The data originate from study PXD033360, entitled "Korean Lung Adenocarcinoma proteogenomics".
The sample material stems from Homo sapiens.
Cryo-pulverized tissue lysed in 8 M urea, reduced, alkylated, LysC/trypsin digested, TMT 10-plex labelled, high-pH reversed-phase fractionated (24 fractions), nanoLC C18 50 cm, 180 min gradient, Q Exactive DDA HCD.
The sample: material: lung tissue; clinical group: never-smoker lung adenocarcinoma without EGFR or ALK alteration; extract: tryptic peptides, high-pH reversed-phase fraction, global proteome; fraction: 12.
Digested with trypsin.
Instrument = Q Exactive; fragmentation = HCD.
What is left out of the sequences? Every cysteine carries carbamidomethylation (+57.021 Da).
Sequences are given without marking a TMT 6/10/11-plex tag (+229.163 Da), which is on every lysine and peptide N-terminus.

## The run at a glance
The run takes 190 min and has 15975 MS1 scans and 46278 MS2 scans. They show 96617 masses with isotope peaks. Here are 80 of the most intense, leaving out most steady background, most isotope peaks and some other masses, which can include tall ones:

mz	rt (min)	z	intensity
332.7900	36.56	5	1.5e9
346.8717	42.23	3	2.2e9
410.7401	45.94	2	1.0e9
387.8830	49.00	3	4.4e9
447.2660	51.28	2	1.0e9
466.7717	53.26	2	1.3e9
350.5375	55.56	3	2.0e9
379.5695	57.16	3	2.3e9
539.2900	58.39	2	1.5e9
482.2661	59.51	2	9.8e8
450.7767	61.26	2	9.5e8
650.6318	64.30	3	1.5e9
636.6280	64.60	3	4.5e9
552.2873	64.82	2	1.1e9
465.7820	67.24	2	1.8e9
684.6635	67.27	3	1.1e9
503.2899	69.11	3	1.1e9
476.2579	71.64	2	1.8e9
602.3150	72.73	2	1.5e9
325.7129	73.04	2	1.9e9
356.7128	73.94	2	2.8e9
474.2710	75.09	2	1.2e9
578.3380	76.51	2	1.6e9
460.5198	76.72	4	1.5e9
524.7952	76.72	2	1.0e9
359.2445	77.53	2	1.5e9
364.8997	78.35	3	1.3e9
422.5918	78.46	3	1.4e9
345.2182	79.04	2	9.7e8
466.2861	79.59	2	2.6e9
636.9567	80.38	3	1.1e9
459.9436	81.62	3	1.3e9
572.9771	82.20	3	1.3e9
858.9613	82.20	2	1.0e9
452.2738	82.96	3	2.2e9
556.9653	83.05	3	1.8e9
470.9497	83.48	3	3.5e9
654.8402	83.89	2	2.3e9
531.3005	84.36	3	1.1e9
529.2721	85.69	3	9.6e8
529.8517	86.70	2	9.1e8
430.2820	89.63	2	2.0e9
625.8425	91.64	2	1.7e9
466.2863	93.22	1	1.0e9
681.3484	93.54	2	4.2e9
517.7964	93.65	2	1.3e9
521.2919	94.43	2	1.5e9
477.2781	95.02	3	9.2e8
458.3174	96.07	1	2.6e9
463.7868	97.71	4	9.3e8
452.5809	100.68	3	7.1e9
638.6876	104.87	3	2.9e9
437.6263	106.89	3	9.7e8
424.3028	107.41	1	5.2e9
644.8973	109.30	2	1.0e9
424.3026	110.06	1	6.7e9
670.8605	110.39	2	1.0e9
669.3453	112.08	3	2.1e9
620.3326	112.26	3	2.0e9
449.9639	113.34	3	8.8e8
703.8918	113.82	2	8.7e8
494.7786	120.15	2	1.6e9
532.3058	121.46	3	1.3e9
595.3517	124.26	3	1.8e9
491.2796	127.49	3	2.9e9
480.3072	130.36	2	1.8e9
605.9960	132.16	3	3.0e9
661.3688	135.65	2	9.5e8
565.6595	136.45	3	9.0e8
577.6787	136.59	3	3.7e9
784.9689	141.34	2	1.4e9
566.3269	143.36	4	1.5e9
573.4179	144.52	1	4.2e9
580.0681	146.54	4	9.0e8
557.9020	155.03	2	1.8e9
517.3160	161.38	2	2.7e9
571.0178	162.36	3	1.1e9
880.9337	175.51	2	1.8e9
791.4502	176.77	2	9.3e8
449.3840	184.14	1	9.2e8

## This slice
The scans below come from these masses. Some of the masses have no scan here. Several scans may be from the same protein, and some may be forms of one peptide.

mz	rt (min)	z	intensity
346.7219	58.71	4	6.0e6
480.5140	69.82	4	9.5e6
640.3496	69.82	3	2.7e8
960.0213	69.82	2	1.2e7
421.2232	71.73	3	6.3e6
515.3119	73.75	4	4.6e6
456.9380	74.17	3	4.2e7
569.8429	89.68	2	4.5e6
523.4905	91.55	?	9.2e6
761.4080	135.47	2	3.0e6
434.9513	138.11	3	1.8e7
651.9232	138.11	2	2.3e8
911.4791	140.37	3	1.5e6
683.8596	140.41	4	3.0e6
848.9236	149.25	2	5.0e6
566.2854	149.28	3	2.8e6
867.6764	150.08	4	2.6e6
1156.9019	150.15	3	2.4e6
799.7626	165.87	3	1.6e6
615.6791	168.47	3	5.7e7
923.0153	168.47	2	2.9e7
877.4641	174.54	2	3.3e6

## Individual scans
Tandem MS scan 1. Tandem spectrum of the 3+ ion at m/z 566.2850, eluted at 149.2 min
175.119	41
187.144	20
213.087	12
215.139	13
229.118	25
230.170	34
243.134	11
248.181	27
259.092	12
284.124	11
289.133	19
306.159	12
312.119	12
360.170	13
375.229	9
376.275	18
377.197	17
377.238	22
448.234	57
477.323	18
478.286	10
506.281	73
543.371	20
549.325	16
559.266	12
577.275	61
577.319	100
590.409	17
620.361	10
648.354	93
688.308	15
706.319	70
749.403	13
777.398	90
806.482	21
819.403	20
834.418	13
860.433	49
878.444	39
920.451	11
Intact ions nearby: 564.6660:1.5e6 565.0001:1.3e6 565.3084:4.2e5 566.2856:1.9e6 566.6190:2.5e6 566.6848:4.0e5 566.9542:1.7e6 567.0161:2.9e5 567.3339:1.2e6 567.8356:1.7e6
Putative peptide: FEAAETLEEAAMR
Posterior probability: 0.99
Also possible: none found
Assigned peaks:
175.119	41	y1
187.144	20	internal TL-CO
213.087	12	unknown
215.139	13	internal TL
229.118	25	unknown
230.170	34	cleaved tag
243.134	11	internal LE
248.181	27	unknown
259.092	12	internal EE
284.124	11	unknown
289.133	19	y2-NH3
306.159	12	y2
312.119	12	unknown
360.170	13	y3-NH3
375.229	9	unknown
376.275	18	unknown
377.197	17	y3
377.238	22	b1
448.234	57	y4
477.323	18	unknown
478.286	10	a2
506.281	73	b2
543.371	20	unknown
549.325	16	a3
559.266	12	y5-H2O
577.275	61	y5
577.319	100	b3
590.409	17	unknown
620.361	10	a4
648.354	93	b4
688.308	15	y6-H2O
706.319	70	y6
749.403	13	a5
777.398	90	b5
806.482	21	unknown
819.403	20	y7
834.418	13	unknown
860.433	49	b6-H2O
878.444	39	b6
920.451	11	y8

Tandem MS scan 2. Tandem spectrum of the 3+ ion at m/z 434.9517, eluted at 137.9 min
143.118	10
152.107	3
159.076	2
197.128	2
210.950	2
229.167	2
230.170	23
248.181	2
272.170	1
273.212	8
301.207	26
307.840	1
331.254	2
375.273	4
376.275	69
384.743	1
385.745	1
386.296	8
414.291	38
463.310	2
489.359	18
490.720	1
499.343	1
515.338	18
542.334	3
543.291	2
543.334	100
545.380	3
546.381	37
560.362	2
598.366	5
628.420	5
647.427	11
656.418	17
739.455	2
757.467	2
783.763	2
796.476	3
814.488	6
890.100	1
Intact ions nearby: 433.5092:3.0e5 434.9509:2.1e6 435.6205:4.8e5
Putative peptide: ALELTGLK
Posterior probability: 0.99
Also possible: none found
Assigned peaks:
143.118	10	unknown
152.107	3	unknown
159.076	2	internal TG
197.128	2	unknown
210.950	2	unknown
229.167	2	unknown
230.170	23	cleaved tag
248.181	2	unknown
272.170	1	unknown
273.212	8	a1
301.207	26	b1
307.840	1	unknown
331.254	2	unknown
375.273	4	unknown
376.275	69	y1
384.743	1	unknown
385.745	1	unknown
386.296	8	a2
414.291	38	b2
463.310	2	unknown
489.359	18	y2
490.720	1	unknown
499.343	1	unknown
515.338	18	a3
542.334	3	unknown
543.291	2	unknown
543.334	100	b3
545.380	3	unknown
546.381	37	y3
560.362	2	unknown
598.366	5	unknown
628.420	5	a4
647.427	11	y4
656.418	17	b4
739.455	2	b5-H2O
757.467	2	b5
783.763	2	unknown
796.476	3	b6-H2O
814.488	6	b6
890.100	1	unknown

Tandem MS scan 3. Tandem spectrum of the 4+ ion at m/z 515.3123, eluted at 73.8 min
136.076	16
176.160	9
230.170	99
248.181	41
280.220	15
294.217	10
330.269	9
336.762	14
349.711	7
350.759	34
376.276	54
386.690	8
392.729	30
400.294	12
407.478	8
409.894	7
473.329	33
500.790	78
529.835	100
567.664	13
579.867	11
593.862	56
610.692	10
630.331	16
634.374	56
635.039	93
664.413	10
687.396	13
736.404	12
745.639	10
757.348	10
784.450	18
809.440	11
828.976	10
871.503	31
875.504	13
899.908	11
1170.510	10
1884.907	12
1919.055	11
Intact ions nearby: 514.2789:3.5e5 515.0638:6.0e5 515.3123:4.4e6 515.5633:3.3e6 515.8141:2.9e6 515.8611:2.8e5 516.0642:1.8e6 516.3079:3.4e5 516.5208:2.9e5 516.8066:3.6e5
Putative peptide: KLVGSDQAPGRDK
Posterior probability: 0.99
Also possible: none found
Assigned peaks:
136.076	16	unknown
176.160	9	unknown
230.170	99	cleaved tag
248.181	41	unknown
280.220	15	unknown
294.217	10	b1++
330.269	9	unknown
336.762	14	unknown
349.711	7	unknown
350.759	34	b2++
376.276	54	y1
386.690	8	unknown
392.729	30	y5-NH3++
400.294	12	b3++
407.478	8	unknown
409.894	7	unknown
473.329	33	unknown
500.790	78	y7++
529.835	100	b6++
567.664	13	unknown
579.867	11	unknown
593.862	56	b7++
610.692	10	unknown
630.331	16	y10++
634.374	56	unknown
635.039	93	unknown
664.413	10	unknown
687.396	13	y4-NH3
736.404	12	y12++
745.639	10	unknown
757.348	10	unknown
784.450	18	y5-NH3
809.440	11	unknown
828.976	10	unknown
871.503	31	unknown
875.504	13	unknown
899.908	11	unknown
1170.510	10	unknown
1884.907	12	unknown
1919.055	11	unknown

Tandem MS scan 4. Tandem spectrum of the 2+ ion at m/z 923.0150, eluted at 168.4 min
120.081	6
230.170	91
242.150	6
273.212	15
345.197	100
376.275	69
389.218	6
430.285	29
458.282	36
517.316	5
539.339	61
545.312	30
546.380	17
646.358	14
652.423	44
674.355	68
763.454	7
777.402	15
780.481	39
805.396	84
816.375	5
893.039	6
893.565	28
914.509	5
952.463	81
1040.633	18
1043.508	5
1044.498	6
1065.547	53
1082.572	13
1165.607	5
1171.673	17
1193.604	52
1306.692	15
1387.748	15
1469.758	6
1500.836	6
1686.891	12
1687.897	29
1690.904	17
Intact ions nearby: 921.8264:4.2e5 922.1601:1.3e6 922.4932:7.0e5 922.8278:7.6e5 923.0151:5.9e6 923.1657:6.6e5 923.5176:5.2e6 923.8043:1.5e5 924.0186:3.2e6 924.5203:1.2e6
Putative peptide: DISEMFLQIYK
Posterior probability: 0.99
Also possible: none found
Assigned peaks:
120.081	6	F immonium
230.170	91	cleaved tag
242.150	6	internal LQ
273.212	15	unknown
345.197	100	b1
376.275	69	y1
389.218	6	internal FLQ
430.285	29	a2
458.282	36	b2
517.316	5	a3
539.339	61	y2
545.312	30	b3
546.380	17	unknown
646.358	14	a4
652.423	44	y3
674.355	68	b4
763.454	7	y4-NH3
777.402	15	a5
780.481	39	y4
805.396	84	b5
816.375	5	unknown
893.039	6	unknown
893.565	28	y5
914.509	5	p-NH3++
952.463	81	b6
1040.633	18	y6
1043.508	5	unknown
1044.498	6	unknown
1065.547	53	b7
1082.572	13	unknown
1165.607	5	a8
1171.673	17	y7
1193.604	52	b8
1306.692	15	b9
1387.748	15	y9
1469.758	6	b10
1500.836	6	y10
1686.891	12	unknown
1687.897	29	unknown
1690.904	17	unknown

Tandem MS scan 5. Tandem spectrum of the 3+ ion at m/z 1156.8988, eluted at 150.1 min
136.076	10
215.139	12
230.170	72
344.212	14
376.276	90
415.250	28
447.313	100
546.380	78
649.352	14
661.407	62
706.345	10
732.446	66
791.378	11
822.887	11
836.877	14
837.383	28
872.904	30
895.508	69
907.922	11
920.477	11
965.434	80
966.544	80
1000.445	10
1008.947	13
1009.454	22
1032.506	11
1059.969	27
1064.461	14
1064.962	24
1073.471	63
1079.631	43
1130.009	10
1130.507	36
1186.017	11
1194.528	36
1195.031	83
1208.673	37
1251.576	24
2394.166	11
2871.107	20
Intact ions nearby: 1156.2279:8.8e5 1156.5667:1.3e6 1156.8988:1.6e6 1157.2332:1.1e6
Putative peptide: NAYARDEFTNTCAADSEIELAYADVAK via the M+2 peak
Posterior probability: 0.99
Also possible: none found
Assigned peaks:
136.076	10	Y immonium
215.139	12	unknown
230.170	72	cleaved tag
344.212	14	b1
376.276	90	y1
415.250	28	b2
447.313	100	y2
546.380	78	y3
649.352	14	b4
661.407	62	y4
706.345	10	b10++
732.446	66	y5
791.378	11	unknown
822.887	11	unknown
836.877	14	b12++
837.383	28	b12++ iso1
872.904	30	unknown
895.508	69	y6
907.922	11	b14++
920.477	11	b6
965.434	80	b15++
966.544	80	y7
1000.445	10	b16-NH3++
1008.947	13	b16++
1009.454	22	b16++ iso1
1032.506	11	unknown
1059.969	27	unknown
1064.461	14	b17-H2O++
1064.962	24	b17-NH3++
1073.471	63	b17++
1079.631	43	y8
1130.009	10	b18++
1130.507	36	b18++ iso1
1186.017	11	b19-NH3++
1194.528	36	b19++
1195.031	83	b19++ iso1
1208.673	37	y9
1251.576	24	unknown
2394.166	11	unknown
2871.107	20	unknown

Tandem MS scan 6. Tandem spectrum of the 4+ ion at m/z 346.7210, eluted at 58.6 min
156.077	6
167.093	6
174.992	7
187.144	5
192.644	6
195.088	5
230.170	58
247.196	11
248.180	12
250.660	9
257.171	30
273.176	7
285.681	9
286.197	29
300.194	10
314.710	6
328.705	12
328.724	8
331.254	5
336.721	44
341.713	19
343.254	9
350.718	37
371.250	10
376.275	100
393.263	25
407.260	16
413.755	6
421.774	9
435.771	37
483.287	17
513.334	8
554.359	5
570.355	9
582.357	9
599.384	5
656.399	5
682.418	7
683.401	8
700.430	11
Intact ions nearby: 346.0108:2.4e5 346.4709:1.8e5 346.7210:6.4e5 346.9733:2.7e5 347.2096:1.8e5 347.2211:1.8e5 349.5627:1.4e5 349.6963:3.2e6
Putative peptide: RGGVTLGHK via the M+1 peak
Posterior probability: 0.99
Also possible: none found
Assigned peaks:
156.077	6	unknown
167.093	6	internal GH-CO
174.992	7	unknown
187.144	5	unknown
192.644	6	unknown
195.088	5	internal GH
230.170	58	cleaved tag
247.196	11	unknown
248.180	12	unknown
250.660	9	b3++
257.171	30	y2++
273.176	7	unknown
285.681	9	y3++
286.197	29	unknown
300.194	10	b4++
314.710	6	unknown
328.705	12	unknown
328.724	8	unknown
331.254	5	unknown
336.721	44	unknown
341.713	19	b5-H2O++
343.254	9	unknown
350.718	37	b5++
371.250	10	unknown
376.275	100	y1
393.263	25	unknown
407.260	16	b6++
413.755	6	unknown
421.774	9	unknown
435.771	37	b7++
483.287	17	b3-NH3
513.334	8	y2
554.359	5	unknown
570.355	9	y3
582.357	9	b4-NH3
599.384	5	b4
656.399	5	unknown
682.418	7	b5-H2O
683.401	8	b5-NH3
700.430	11	b5

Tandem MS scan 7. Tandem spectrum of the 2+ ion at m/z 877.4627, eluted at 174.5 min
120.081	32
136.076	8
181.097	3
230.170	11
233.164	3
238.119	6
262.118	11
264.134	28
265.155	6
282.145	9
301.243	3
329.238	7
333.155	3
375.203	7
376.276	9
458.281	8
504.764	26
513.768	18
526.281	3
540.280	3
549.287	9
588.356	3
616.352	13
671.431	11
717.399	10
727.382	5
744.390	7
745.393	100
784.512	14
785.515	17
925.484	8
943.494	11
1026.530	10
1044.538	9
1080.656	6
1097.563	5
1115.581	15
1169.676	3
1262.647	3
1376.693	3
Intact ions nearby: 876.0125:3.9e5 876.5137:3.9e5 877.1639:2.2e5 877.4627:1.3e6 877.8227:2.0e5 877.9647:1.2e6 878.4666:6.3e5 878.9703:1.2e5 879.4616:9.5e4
Putative peptide: VEGTEPTTAFNLFV
Posterior probability: 0.99
Also possible: none found
Assigned peaks:
120.081	32	F immonium
136.076	8	unknown
181.097	3	unknown
230.170	11	cleaved tag
233.164	3	unknown
238.119	6	unknown
262.118	11	internal FN
264.134	28	unknown
265.155	6	y2
282.145	9	unknown
301.243	3	a1
329.238	7	b1
333.155	3	internal AFN
375.203	7	internal FNL
376.276	9	unknown
458.281	8	b2
504.764	26	unknown
513.768	18	unknown
526.281	3	unknown
540.280	3	unknown
549.287	9	unknown
588.356	3	a4
616.352	13	b4
671.431	11	unknown
717.399	10	a5
727.382	5	b5-H2O
744.390	7	unknown
745.393	100	b5
784.512	14	unknown
785.515	17	unknown
925.484	8	b7-H2O
943.494	11	b7
1026.530	10	b8-H2O
1044.538	9	b8
1080.656	6	unknown
1097.563	5	b9-H2O
1115.581	15	b9
1169.676	3	unknown
1262.647	3	b10
1376.693	3	b11

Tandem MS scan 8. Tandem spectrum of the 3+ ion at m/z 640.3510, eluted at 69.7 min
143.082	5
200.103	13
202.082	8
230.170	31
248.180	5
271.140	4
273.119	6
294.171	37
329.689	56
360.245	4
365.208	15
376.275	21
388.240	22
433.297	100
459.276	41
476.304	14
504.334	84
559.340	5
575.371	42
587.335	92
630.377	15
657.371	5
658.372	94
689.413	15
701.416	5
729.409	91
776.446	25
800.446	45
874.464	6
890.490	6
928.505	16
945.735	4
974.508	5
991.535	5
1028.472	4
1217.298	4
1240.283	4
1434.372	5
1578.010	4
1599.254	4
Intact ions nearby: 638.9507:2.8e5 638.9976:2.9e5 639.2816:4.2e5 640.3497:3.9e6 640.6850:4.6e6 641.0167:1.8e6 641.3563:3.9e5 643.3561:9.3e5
Putative peptide: SAAQAAAQTNSNAAGK
Posterior probability: 0.99
Also possible: none found
Assigned peaks:
143.082	5	internal AA
200.103	13	internal AQ
202.082	8	internal NS
230.170	31	cleaved tag
248.180	5	unknown
271.140	4	internal AAQ
273.119	6	internal SNA
294.171	37	unknown
329.689	56	unknown
360.245	4	a2
365.208	15	unknown
376.275	21	y1
388.240	22	b2
433.297	100	y2
459.276	41	b3
476.304	14	unknown
504.334	84	y3
559.340	5	a4
575.371	42	y4
587.335	92	b4
630.377	15	a5
657.371	5	unknown
658.372	94	b5
689.413	15	y5
701.416	5	a6
729.409	91	b6
776.446	25	y6
800.446	45	b7
874.464	6	unknown
890.490	6	y7
928.505	16	b8
945.735	4	unknown
974.508	5	y8-NH3
991.535	5	y8
1028.472	4	unknown
1217.298	4	unknown
1240.283	4	unknown
1434.372	5	unknown
1578.010	4	unknown
1599.254	4	unknown

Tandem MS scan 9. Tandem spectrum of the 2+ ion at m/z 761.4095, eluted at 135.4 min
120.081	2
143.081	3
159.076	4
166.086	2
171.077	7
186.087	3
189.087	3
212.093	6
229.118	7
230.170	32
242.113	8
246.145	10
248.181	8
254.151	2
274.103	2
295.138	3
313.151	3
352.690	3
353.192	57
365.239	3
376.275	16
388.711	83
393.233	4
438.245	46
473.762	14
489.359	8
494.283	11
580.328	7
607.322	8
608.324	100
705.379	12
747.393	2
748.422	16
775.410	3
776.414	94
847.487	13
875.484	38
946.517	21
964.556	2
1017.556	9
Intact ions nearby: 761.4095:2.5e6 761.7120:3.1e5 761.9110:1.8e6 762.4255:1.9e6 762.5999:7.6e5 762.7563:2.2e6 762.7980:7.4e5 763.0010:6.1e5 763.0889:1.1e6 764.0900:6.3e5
Putative peptide: YTNPAVAATSANL
Posterior probability: 0.99
Also possible: none found
Assigned peaks:
120.081	2	unknown
143.081	3	internal AA
159.076	4	internal SA
166.086	2	unknown
171.077	7	internal TS-H2O
186.087	3	internal AN
189.087	3	internal TS
212.093	6	unknown
229.118	7	y2-NH3
230.170	32	cleaved tag
242.113	8	unknown
246.145	10	y2
248.181	8	unknown
254.151	2	unknown
274.103	2	unknown
295.138	3	internal TNP-H2O
313.151	3	internal TNP
352.690	3	unknown
353.192	57	unknown
365.239	3	a1
376.275	16	unknown
388.711	83	unknown
393.233	4	b1
438.245	46	unknown
473.762	14	unknown
489.359	8	unknown
494.283	11	b2
580.328	7	a3
607.322	8	unknown
608.324	100	b3
705.379	12	b4
747.393	2	unknown
748.422	16	a5
775.410	3	unknown
776.414	94	b5
847.487	13	a6
875.484	38	b6
946.517	21	b7
964.556	2	unknown
1017.556	9	b8

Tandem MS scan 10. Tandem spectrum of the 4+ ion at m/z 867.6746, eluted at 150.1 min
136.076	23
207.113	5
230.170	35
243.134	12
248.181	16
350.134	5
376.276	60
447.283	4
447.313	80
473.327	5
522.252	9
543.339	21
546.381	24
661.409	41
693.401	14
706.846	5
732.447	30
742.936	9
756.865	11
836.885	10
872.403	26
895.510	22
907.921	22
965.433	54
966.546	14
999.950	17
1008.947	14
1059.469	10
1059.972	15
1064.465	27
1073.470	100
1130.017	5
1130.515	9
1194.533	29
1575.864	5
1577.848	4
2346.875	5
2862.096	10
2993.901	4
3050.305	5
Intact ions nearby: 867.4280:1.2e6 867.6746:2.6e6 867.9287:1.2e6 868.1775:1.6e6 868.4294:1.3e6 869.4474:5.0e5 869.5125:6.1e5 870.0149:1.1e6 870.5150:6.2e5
Putative peptide: NAYARDEFTNTCAADSEIELAYADVAK via the M+1 peak
Posterior probability: 0.99
Also possible: none found
Assigned peaks:
136.076	23	Y immonium
207.113	5	unknown
230.170	35	cleaved tag
243.134	12	internal EI
248.181	16	unknown
350.134	5	internal YAD
376.276	60	y1
447.283	4	unknown
447.313	80	y2
473.327	5	unknown
522.252	9	unknown
543.339	21	unknown
546.381	24	y3
661.409	41	y4
693.401	14	unknown
706.846	5	unknown
732.447	30	y5
742.936	9	unknown
756.865	11	b11++
836.885	10	b12++
872.403	26	b13++
895.510	22	y6
907.921	22	b14++
965.433	54	b15++
966.546	14	y7
999.950	17	b16-H2O++
1008.947	14	b16++
1059.469	10	unknown
1059.972	15	unknown
1064.465	27	b17-H2O++
1073.470	100	b17++
1130.017	5	b18++
1130.515	9	b18++ iso1
1194.533	29	b19++
1575.864	5	unknown
1577.848	4	unknown
2346.875	5	unknown
2862.096	10	unknown
2993.901	4	unknown
3050.305	5	unknown

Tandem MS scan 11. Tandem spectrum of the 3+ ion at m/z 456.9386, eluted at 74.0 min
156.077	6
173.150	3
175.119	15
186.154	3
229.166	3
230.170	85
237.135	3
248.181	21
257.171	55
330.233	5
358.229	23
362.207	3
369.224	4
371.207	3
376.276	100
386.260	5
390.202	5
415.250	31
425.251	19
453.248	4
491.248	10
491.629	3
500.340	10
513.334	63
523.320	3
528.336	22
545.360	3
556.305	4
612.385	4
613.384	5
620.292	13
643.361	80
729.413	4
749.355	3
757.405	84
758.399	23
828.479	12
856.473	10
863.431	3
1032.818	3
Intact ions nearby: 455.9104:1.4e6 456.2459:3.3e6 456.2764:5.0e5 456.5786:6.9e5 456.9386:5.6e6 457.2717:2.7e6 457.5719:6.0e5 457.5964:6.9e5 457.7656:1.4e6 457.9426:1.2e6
Putative peptide: QGLDNVHK
Posterior probability: 0.99
Also possible: none found
Assigned peaks:
156.077	6	unknown
173.150	3	unknown
175.119	15	unknown
186.154	3	unknown
229.166	3	unknown
230.170	85	cleaved tag
237.135	3	internal VH
248.181	21	unknown
257.171	55	y2++
330.233	5	a1
358.229	23	b1
362.207	3	unknown
369.224	4	unknown
371.207	3	unknown
376.276	100	y1
386.260	5	unknown
390.202	5	unknown
415.250	31	b2
425.251	19	unknown
453.248	4	unknown
491.248	10	unknown
491.629	3	unknown
500.340	10	a3
513.334	63	y2
523.320	3	unknown
528.336	22	b3
545.360	3	unknown
556.305	4	unknown
612.385	4	unknown
613.384	5	unknown
620.292	13	unknown
643.361	80	b4
729.413	4	a5
749.355	3	unknown
757.405	84	b5
758.399	23	unknown
828.479	12	a6
856.473	10	b6
863.431	3	unknown
1032.818	3	unknown

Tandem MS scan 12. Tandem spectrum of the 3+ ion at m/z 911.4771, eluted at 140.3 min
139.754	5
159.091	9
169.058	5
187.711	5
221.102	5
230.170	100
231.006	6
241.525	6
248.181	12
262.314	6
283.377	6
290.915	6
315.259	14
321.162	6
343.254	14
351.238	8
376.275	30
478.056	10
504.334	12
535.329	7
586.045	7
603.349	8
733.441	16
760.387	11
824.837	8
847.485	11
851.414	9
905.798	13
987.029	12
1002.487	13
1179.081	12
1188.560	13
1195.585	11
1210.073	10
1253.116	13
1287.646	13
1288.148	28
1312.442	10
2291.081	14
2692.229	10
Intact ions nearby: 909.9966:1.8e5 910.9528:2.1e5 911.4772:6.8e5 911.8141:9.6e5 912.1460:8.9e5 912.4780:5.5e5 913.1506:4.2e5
Putative peptide: LCQENQWLRDELANTQQK
Posterior probability: 0.99
Also possible: none found
Assigned peaks:
139.754	5	unknown
159.091	9	W immonium
169.058	5	unknown
187.711	5	unknown
221.102	5	unknown
230.170	100	cleaved tag
231.006	6	unknown
241.525	6	unknown
248.181	12	unknown
262.314	6	unknown
283.377	6	unknown
290.915	6	unknown
315.259	14	a1
321.162	6	unknown
343.254	14	b1
351.238	8	unknown
376.275	30	y1
478.056	10	unknown
504.334	12	y2
535.329	7	unknown
586.045	7	unknown
603.349	8	a3
733.441	16	y4
760.387	11	b4
824.837	8	unknown
847.485	11	y5
851.414	9	b11++
905.798	13	p-NH3+++
987.029	12	y14++
1002.487	13	b6
1179.081	12	b17++
1188.560	13	b7
1195.585	11	y17++
1210.073	10	unknown
1253.116	13	unknown
1287.646	13	unknown
1288.148	28	unknown
1312.442	10	unknown
2291.081	14	unknown
2692.229	10	unknown

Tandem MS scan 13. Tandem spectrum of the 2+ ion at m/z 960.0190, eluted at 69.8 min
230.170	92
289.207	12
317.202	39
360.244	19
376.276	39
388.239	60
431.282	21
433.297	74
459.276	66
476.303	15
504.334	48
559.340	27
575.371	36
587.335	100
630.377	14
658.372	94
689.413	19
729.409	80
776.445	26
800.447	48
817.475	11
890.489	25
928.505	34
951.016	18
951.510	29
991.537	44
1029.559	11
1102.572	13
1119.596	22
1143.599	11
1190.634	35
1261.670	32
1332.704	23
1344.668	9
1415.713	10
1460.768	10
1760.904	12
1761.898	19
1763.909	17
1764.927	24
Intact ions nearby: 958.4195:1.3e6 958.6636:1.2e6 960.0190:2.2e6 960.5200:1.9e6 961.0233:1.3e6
The same neutral mass as scan 8, in a different charge state and at about the same time. Recurring here: that scan's y1, y2, y3, y4, y5, y6, y7 and y8.
Putative peptide: SAAQAAAQTNSNAAGK
Posterior probability: 0.99
Also possible: none found
Assigned peaks:
230.170	92	cleaved tag
289.207	12	a1
317.202	39	b1
360.244	19	a2
376.276	39	y1
388.239	60	b2
431.282	21	a3
433.297	74	y2
459.276	66	b3
476.303	15	unknown
504.334	48	y3
559.340	27	a4
575.371	36	y4
587.335	100	b4
630.377	14	a5
658.372	94	b5
689.413	19	y5
729.409	80	b6
776.445	26	y6
800.447	48	b7
817.475	11	unknown
890.489	25	y7
928.505	34	b8
951.016	18	p-H2O++
951.510	29	p-NH3++
991.537	44	y8
1029.559	11	b9
1102.572	13	y9-NH3
1119.596	22	y9
1143.599	11	b10
1190.634	35	y10
1261.670	32	y11
1332.704	23	y12
1344.668	9	b12
1415.713	10	b13
1460.768	10	y13
1760.904	12	unknown
1761.898	19	unknown
1763.909	17	unknown
1764.927	24	unknown

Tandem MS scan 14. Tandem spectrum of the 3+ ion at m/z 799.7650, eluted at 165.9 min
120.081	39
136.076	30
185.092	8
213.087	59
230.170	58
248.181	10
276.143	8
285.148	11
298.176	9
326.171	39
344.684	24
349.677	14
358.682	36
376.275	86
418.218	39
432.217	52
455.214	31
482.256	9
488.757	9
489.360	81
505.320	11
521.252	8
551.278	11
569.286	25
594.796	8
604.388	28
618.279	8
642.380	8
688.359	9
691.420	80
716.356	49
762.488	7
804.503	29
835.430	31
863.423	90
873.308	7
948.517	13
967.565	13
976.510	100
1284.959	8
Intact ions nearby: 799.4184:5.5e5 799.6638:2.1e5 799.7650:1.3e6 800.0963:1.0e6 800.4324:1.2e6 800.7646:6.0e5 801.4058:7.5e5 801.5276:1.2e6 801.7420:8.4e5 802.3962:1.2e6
Putative peptide: DHSFFIPDIEYLSDIK
Posterior probability: 0.99
Also possible: none found
Assigned peaks:
120.081	39	F immonium
136.076	30	Y immonium
185.092	8	internal PD-CO
213.087	59	internal PD
230.170	58	cleaved tag
248.181	10	unknown
276.143	8	b3-H2O++
285.148	11	b3++
298.176	9	unknown
326.171	39	internal IPD
344.684	24	unknown
349.677	14	b4-H2O++
358.682	36	b4++
376.275	86	y1
418.218	39	unknown
432.217	52	b5++
455.214	31	internal PDIE
482.256	9	b2
488.757	9	b6++
489.360	81	y2
505.320	11	unknown
521.252	8	unknown
551.278	11	b3-H2O
569.286	25	b3
594.796	8	b8++
604.388	28	y3
618.279	8	internal PDIEY
642.380	8	unknown
688.359	9	a4
691.420	80	y4
716.356	49	b4
762.488	7	unknown
804.503	29	y5
835.430	31	a5
863.423	90	b5
873.308	7	unknown
948.517	13	a6
967.565	13	y6
976.510	100	b6
1284.959	8	unknown

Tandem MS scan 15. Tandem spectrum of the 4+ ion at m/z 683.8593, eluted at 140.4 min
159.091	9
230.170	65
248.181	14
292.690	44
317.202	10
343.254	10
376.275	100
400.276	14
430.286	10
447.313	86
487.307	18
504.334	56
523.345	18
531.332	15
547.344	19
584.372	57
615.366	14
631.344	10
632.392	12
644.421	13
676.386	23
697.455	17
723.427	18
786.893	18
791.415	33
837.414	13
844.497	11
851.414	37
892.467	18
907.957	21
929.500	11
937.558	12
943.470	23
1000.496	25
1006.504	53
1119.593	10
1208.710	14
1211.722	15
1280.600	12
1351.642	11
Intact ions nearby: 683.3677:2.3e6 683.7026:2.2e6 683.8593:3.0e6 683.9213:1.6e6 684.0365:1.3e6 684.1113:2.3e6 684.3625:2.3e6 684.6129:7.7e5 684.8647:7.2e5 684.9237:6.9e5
The same neutral mass as scan 12, at another charge and at about the same time. Recurring here: that scan's b1, b11++, y1 and y2.
Putative peptide: LCQENQWLRDELANTQQK
Posterior probability: 0.99
Also possible: none found
Assigned peaks:
159.091	9	W immonium
230.170	65	cleaved tag
248.181	14	unknown
292.690	44	unknown
317.202	10	unknown
343.254	10	b1
376.275	100	y1
400.276	14	unknown
430.286	10	unknown
447.313	86	unknown
487.307	18	y2-NH3
504.334	56	y2
523.345	18	unknown
531.332	15	unknown
547.344	19	unknown
584.372	57	unknown
615.366	14	y3-NH3
631.344	10	b3
632.392	12	y3
644.421	13	unknown
676.386	23	unknown
697.455	17	unknown
723.427	18	unknown
786.893	18	b10++
791.415	33	unknown
837.414	13	unknown
844.497	11	unknown
851.414	37	b11++
892.467	18	unknown
907.957	21	b12++
929.500	11	unknown
937.558	12	unknown
943.470	23	b13++
1000.496	25	b14++
1006.504	53	unknown
1119.593	10	unknown
1208.710	14	unknown
1211.722	15	unknown
1280.600	12	unknown
1351.642	11	unknown

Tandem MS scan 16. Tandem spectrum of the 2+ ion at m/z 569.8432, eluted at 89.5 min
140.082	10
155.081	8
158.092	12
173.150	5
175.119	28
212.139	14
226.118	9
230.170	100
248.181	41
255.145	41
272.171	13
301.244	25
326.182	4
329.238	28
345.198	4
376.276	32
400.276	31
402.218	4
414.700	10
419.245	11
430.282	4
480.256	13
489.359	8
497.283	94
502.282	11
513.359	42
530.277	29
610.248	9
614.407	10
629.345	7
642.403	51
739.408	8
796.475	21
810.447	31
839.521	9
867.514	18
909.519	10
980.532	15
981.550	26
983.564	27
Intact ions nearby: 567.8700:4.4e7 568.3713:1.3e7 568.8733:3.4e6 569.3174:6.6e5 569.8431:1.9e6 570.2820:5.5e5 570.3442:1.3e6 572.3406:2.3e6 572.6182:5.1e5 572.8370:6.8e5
Putative peptide: VAIEPGAPR
Posterior probability: 0.99
Also possible: none found
Assigned peaks:
140.082	10	unknown
155.081	8	internal PG
158.092	12	y1-NH3
173.150	5	unknown
175.119	28	y1
212.139	14	unknown
226.118	9	internal PGA
230.170	100	cleaved tag
248.181	41	unknown
255.145	41	y2-NH3
272.171	13	y2
301.244	25	a1
326.182	4	y3-NH3
329.238	28	b1
345.198	4	unknown
376.276	32	unknown
400.276	31	b2
402.218	4	unknown
414.700	10	unknown
419.245	11	unknown
430.282	4	unknown
480.256	13	y5-NH3
489.359	8	unknown
497.283	94	y5
502.282	11	unknown
513.359	42	b3
530.277	29	unknown
610.248	9	unknown
614.407	10	a4
629.345	7	unknown
642.403	51	b4
739.408	8	y7
796.475	21	b6
810.447	31	y8
839.521	9	a7
867.514	18	b7
909.519	10	unknown
980.532	15	unknown
981.550	26	unknown
983.564	27	unknown

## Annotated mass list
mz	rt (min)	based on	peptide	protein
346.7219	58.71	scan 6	RGGVTLGHK via the M+1 peak	SORD
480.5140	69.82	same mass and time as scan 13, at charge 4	SAAQAAAQTNSNAAGK	SERBP1
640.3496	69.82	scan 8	SAAQAAAQTNSNAAGK	SERBP1
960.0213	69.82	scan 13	SAAQAAAQTNSNAAGK	SERBP1
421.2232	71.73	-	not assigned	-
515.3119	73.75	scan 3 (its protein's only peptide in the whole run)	KLVGSDQAPGRDK	RABL6 (rests on one peptide)
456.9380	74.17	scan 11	QGLDNVHK	KLC1
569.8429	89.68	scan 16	VAIEPGAPR	SORD
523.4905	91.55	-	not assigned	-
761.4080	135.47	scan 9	YTNPAVAATSANL	MUC1
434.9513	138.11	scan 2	ALELTGLK	NCL
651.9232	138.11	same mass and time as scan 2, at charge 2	ALELTGLK	NCL
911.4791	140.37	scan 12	LCQENQWLRDELANTQQK	KLC1
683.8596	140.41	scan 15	LCQENQWLRDELANTQQK	KLC1
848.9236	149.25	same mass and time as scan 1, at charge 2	FEAAETLEEAAMR	KLC1
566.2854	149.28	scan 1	FEAAETLEEAAMR	KLC1
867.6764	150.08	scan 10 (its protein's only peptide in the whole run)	NAYARDEFTNTCAADSEIELAYADVAK via the M+1 peak	CLIC5 (rests on one peptide)
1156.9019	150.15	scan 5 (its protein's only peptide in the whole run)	NAYARDEFTNTCAADSEIELAYADVAK via the M+2 peak	CLIC5 (rests on one peptide)
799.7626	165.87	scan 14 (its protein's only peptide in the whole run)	DHSFFIPDIEYLSDIK	ZNF622 (rests on one peptide)
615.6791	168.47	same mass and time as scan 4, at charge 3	DISEMFLQIYK	MUC1
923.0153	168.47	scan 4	DISEMFLQIYK	MUC1
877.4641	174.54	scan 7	VEGTEPTTAFNLFV	NCL

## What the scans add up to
- Scans 1, 11, 12 and 15: 3 peptides of Kinesin light chain 1 (KLC1, Q07866). These scans cover residues 113-130, 480-492 and 496-503 of its 573 residues.
- Scans 2 and 7: 2 peptides of Nucleolin (NCL, P19338). These scans cover residues 298-311 and 363-370 of its 710 residues.
- Scans 4 and 9: 2 peptides of Mucin-1 (MUC1, P15941). These scans cover residues 1072-1082 and 1243-1255 of its 1255 residues.
- Scans 6 and 16: 2 peptides of Sorbitol dehydrogenase (SORD, Q00796). These scans cover residues 92-100 and 167-175 of its 357 residues.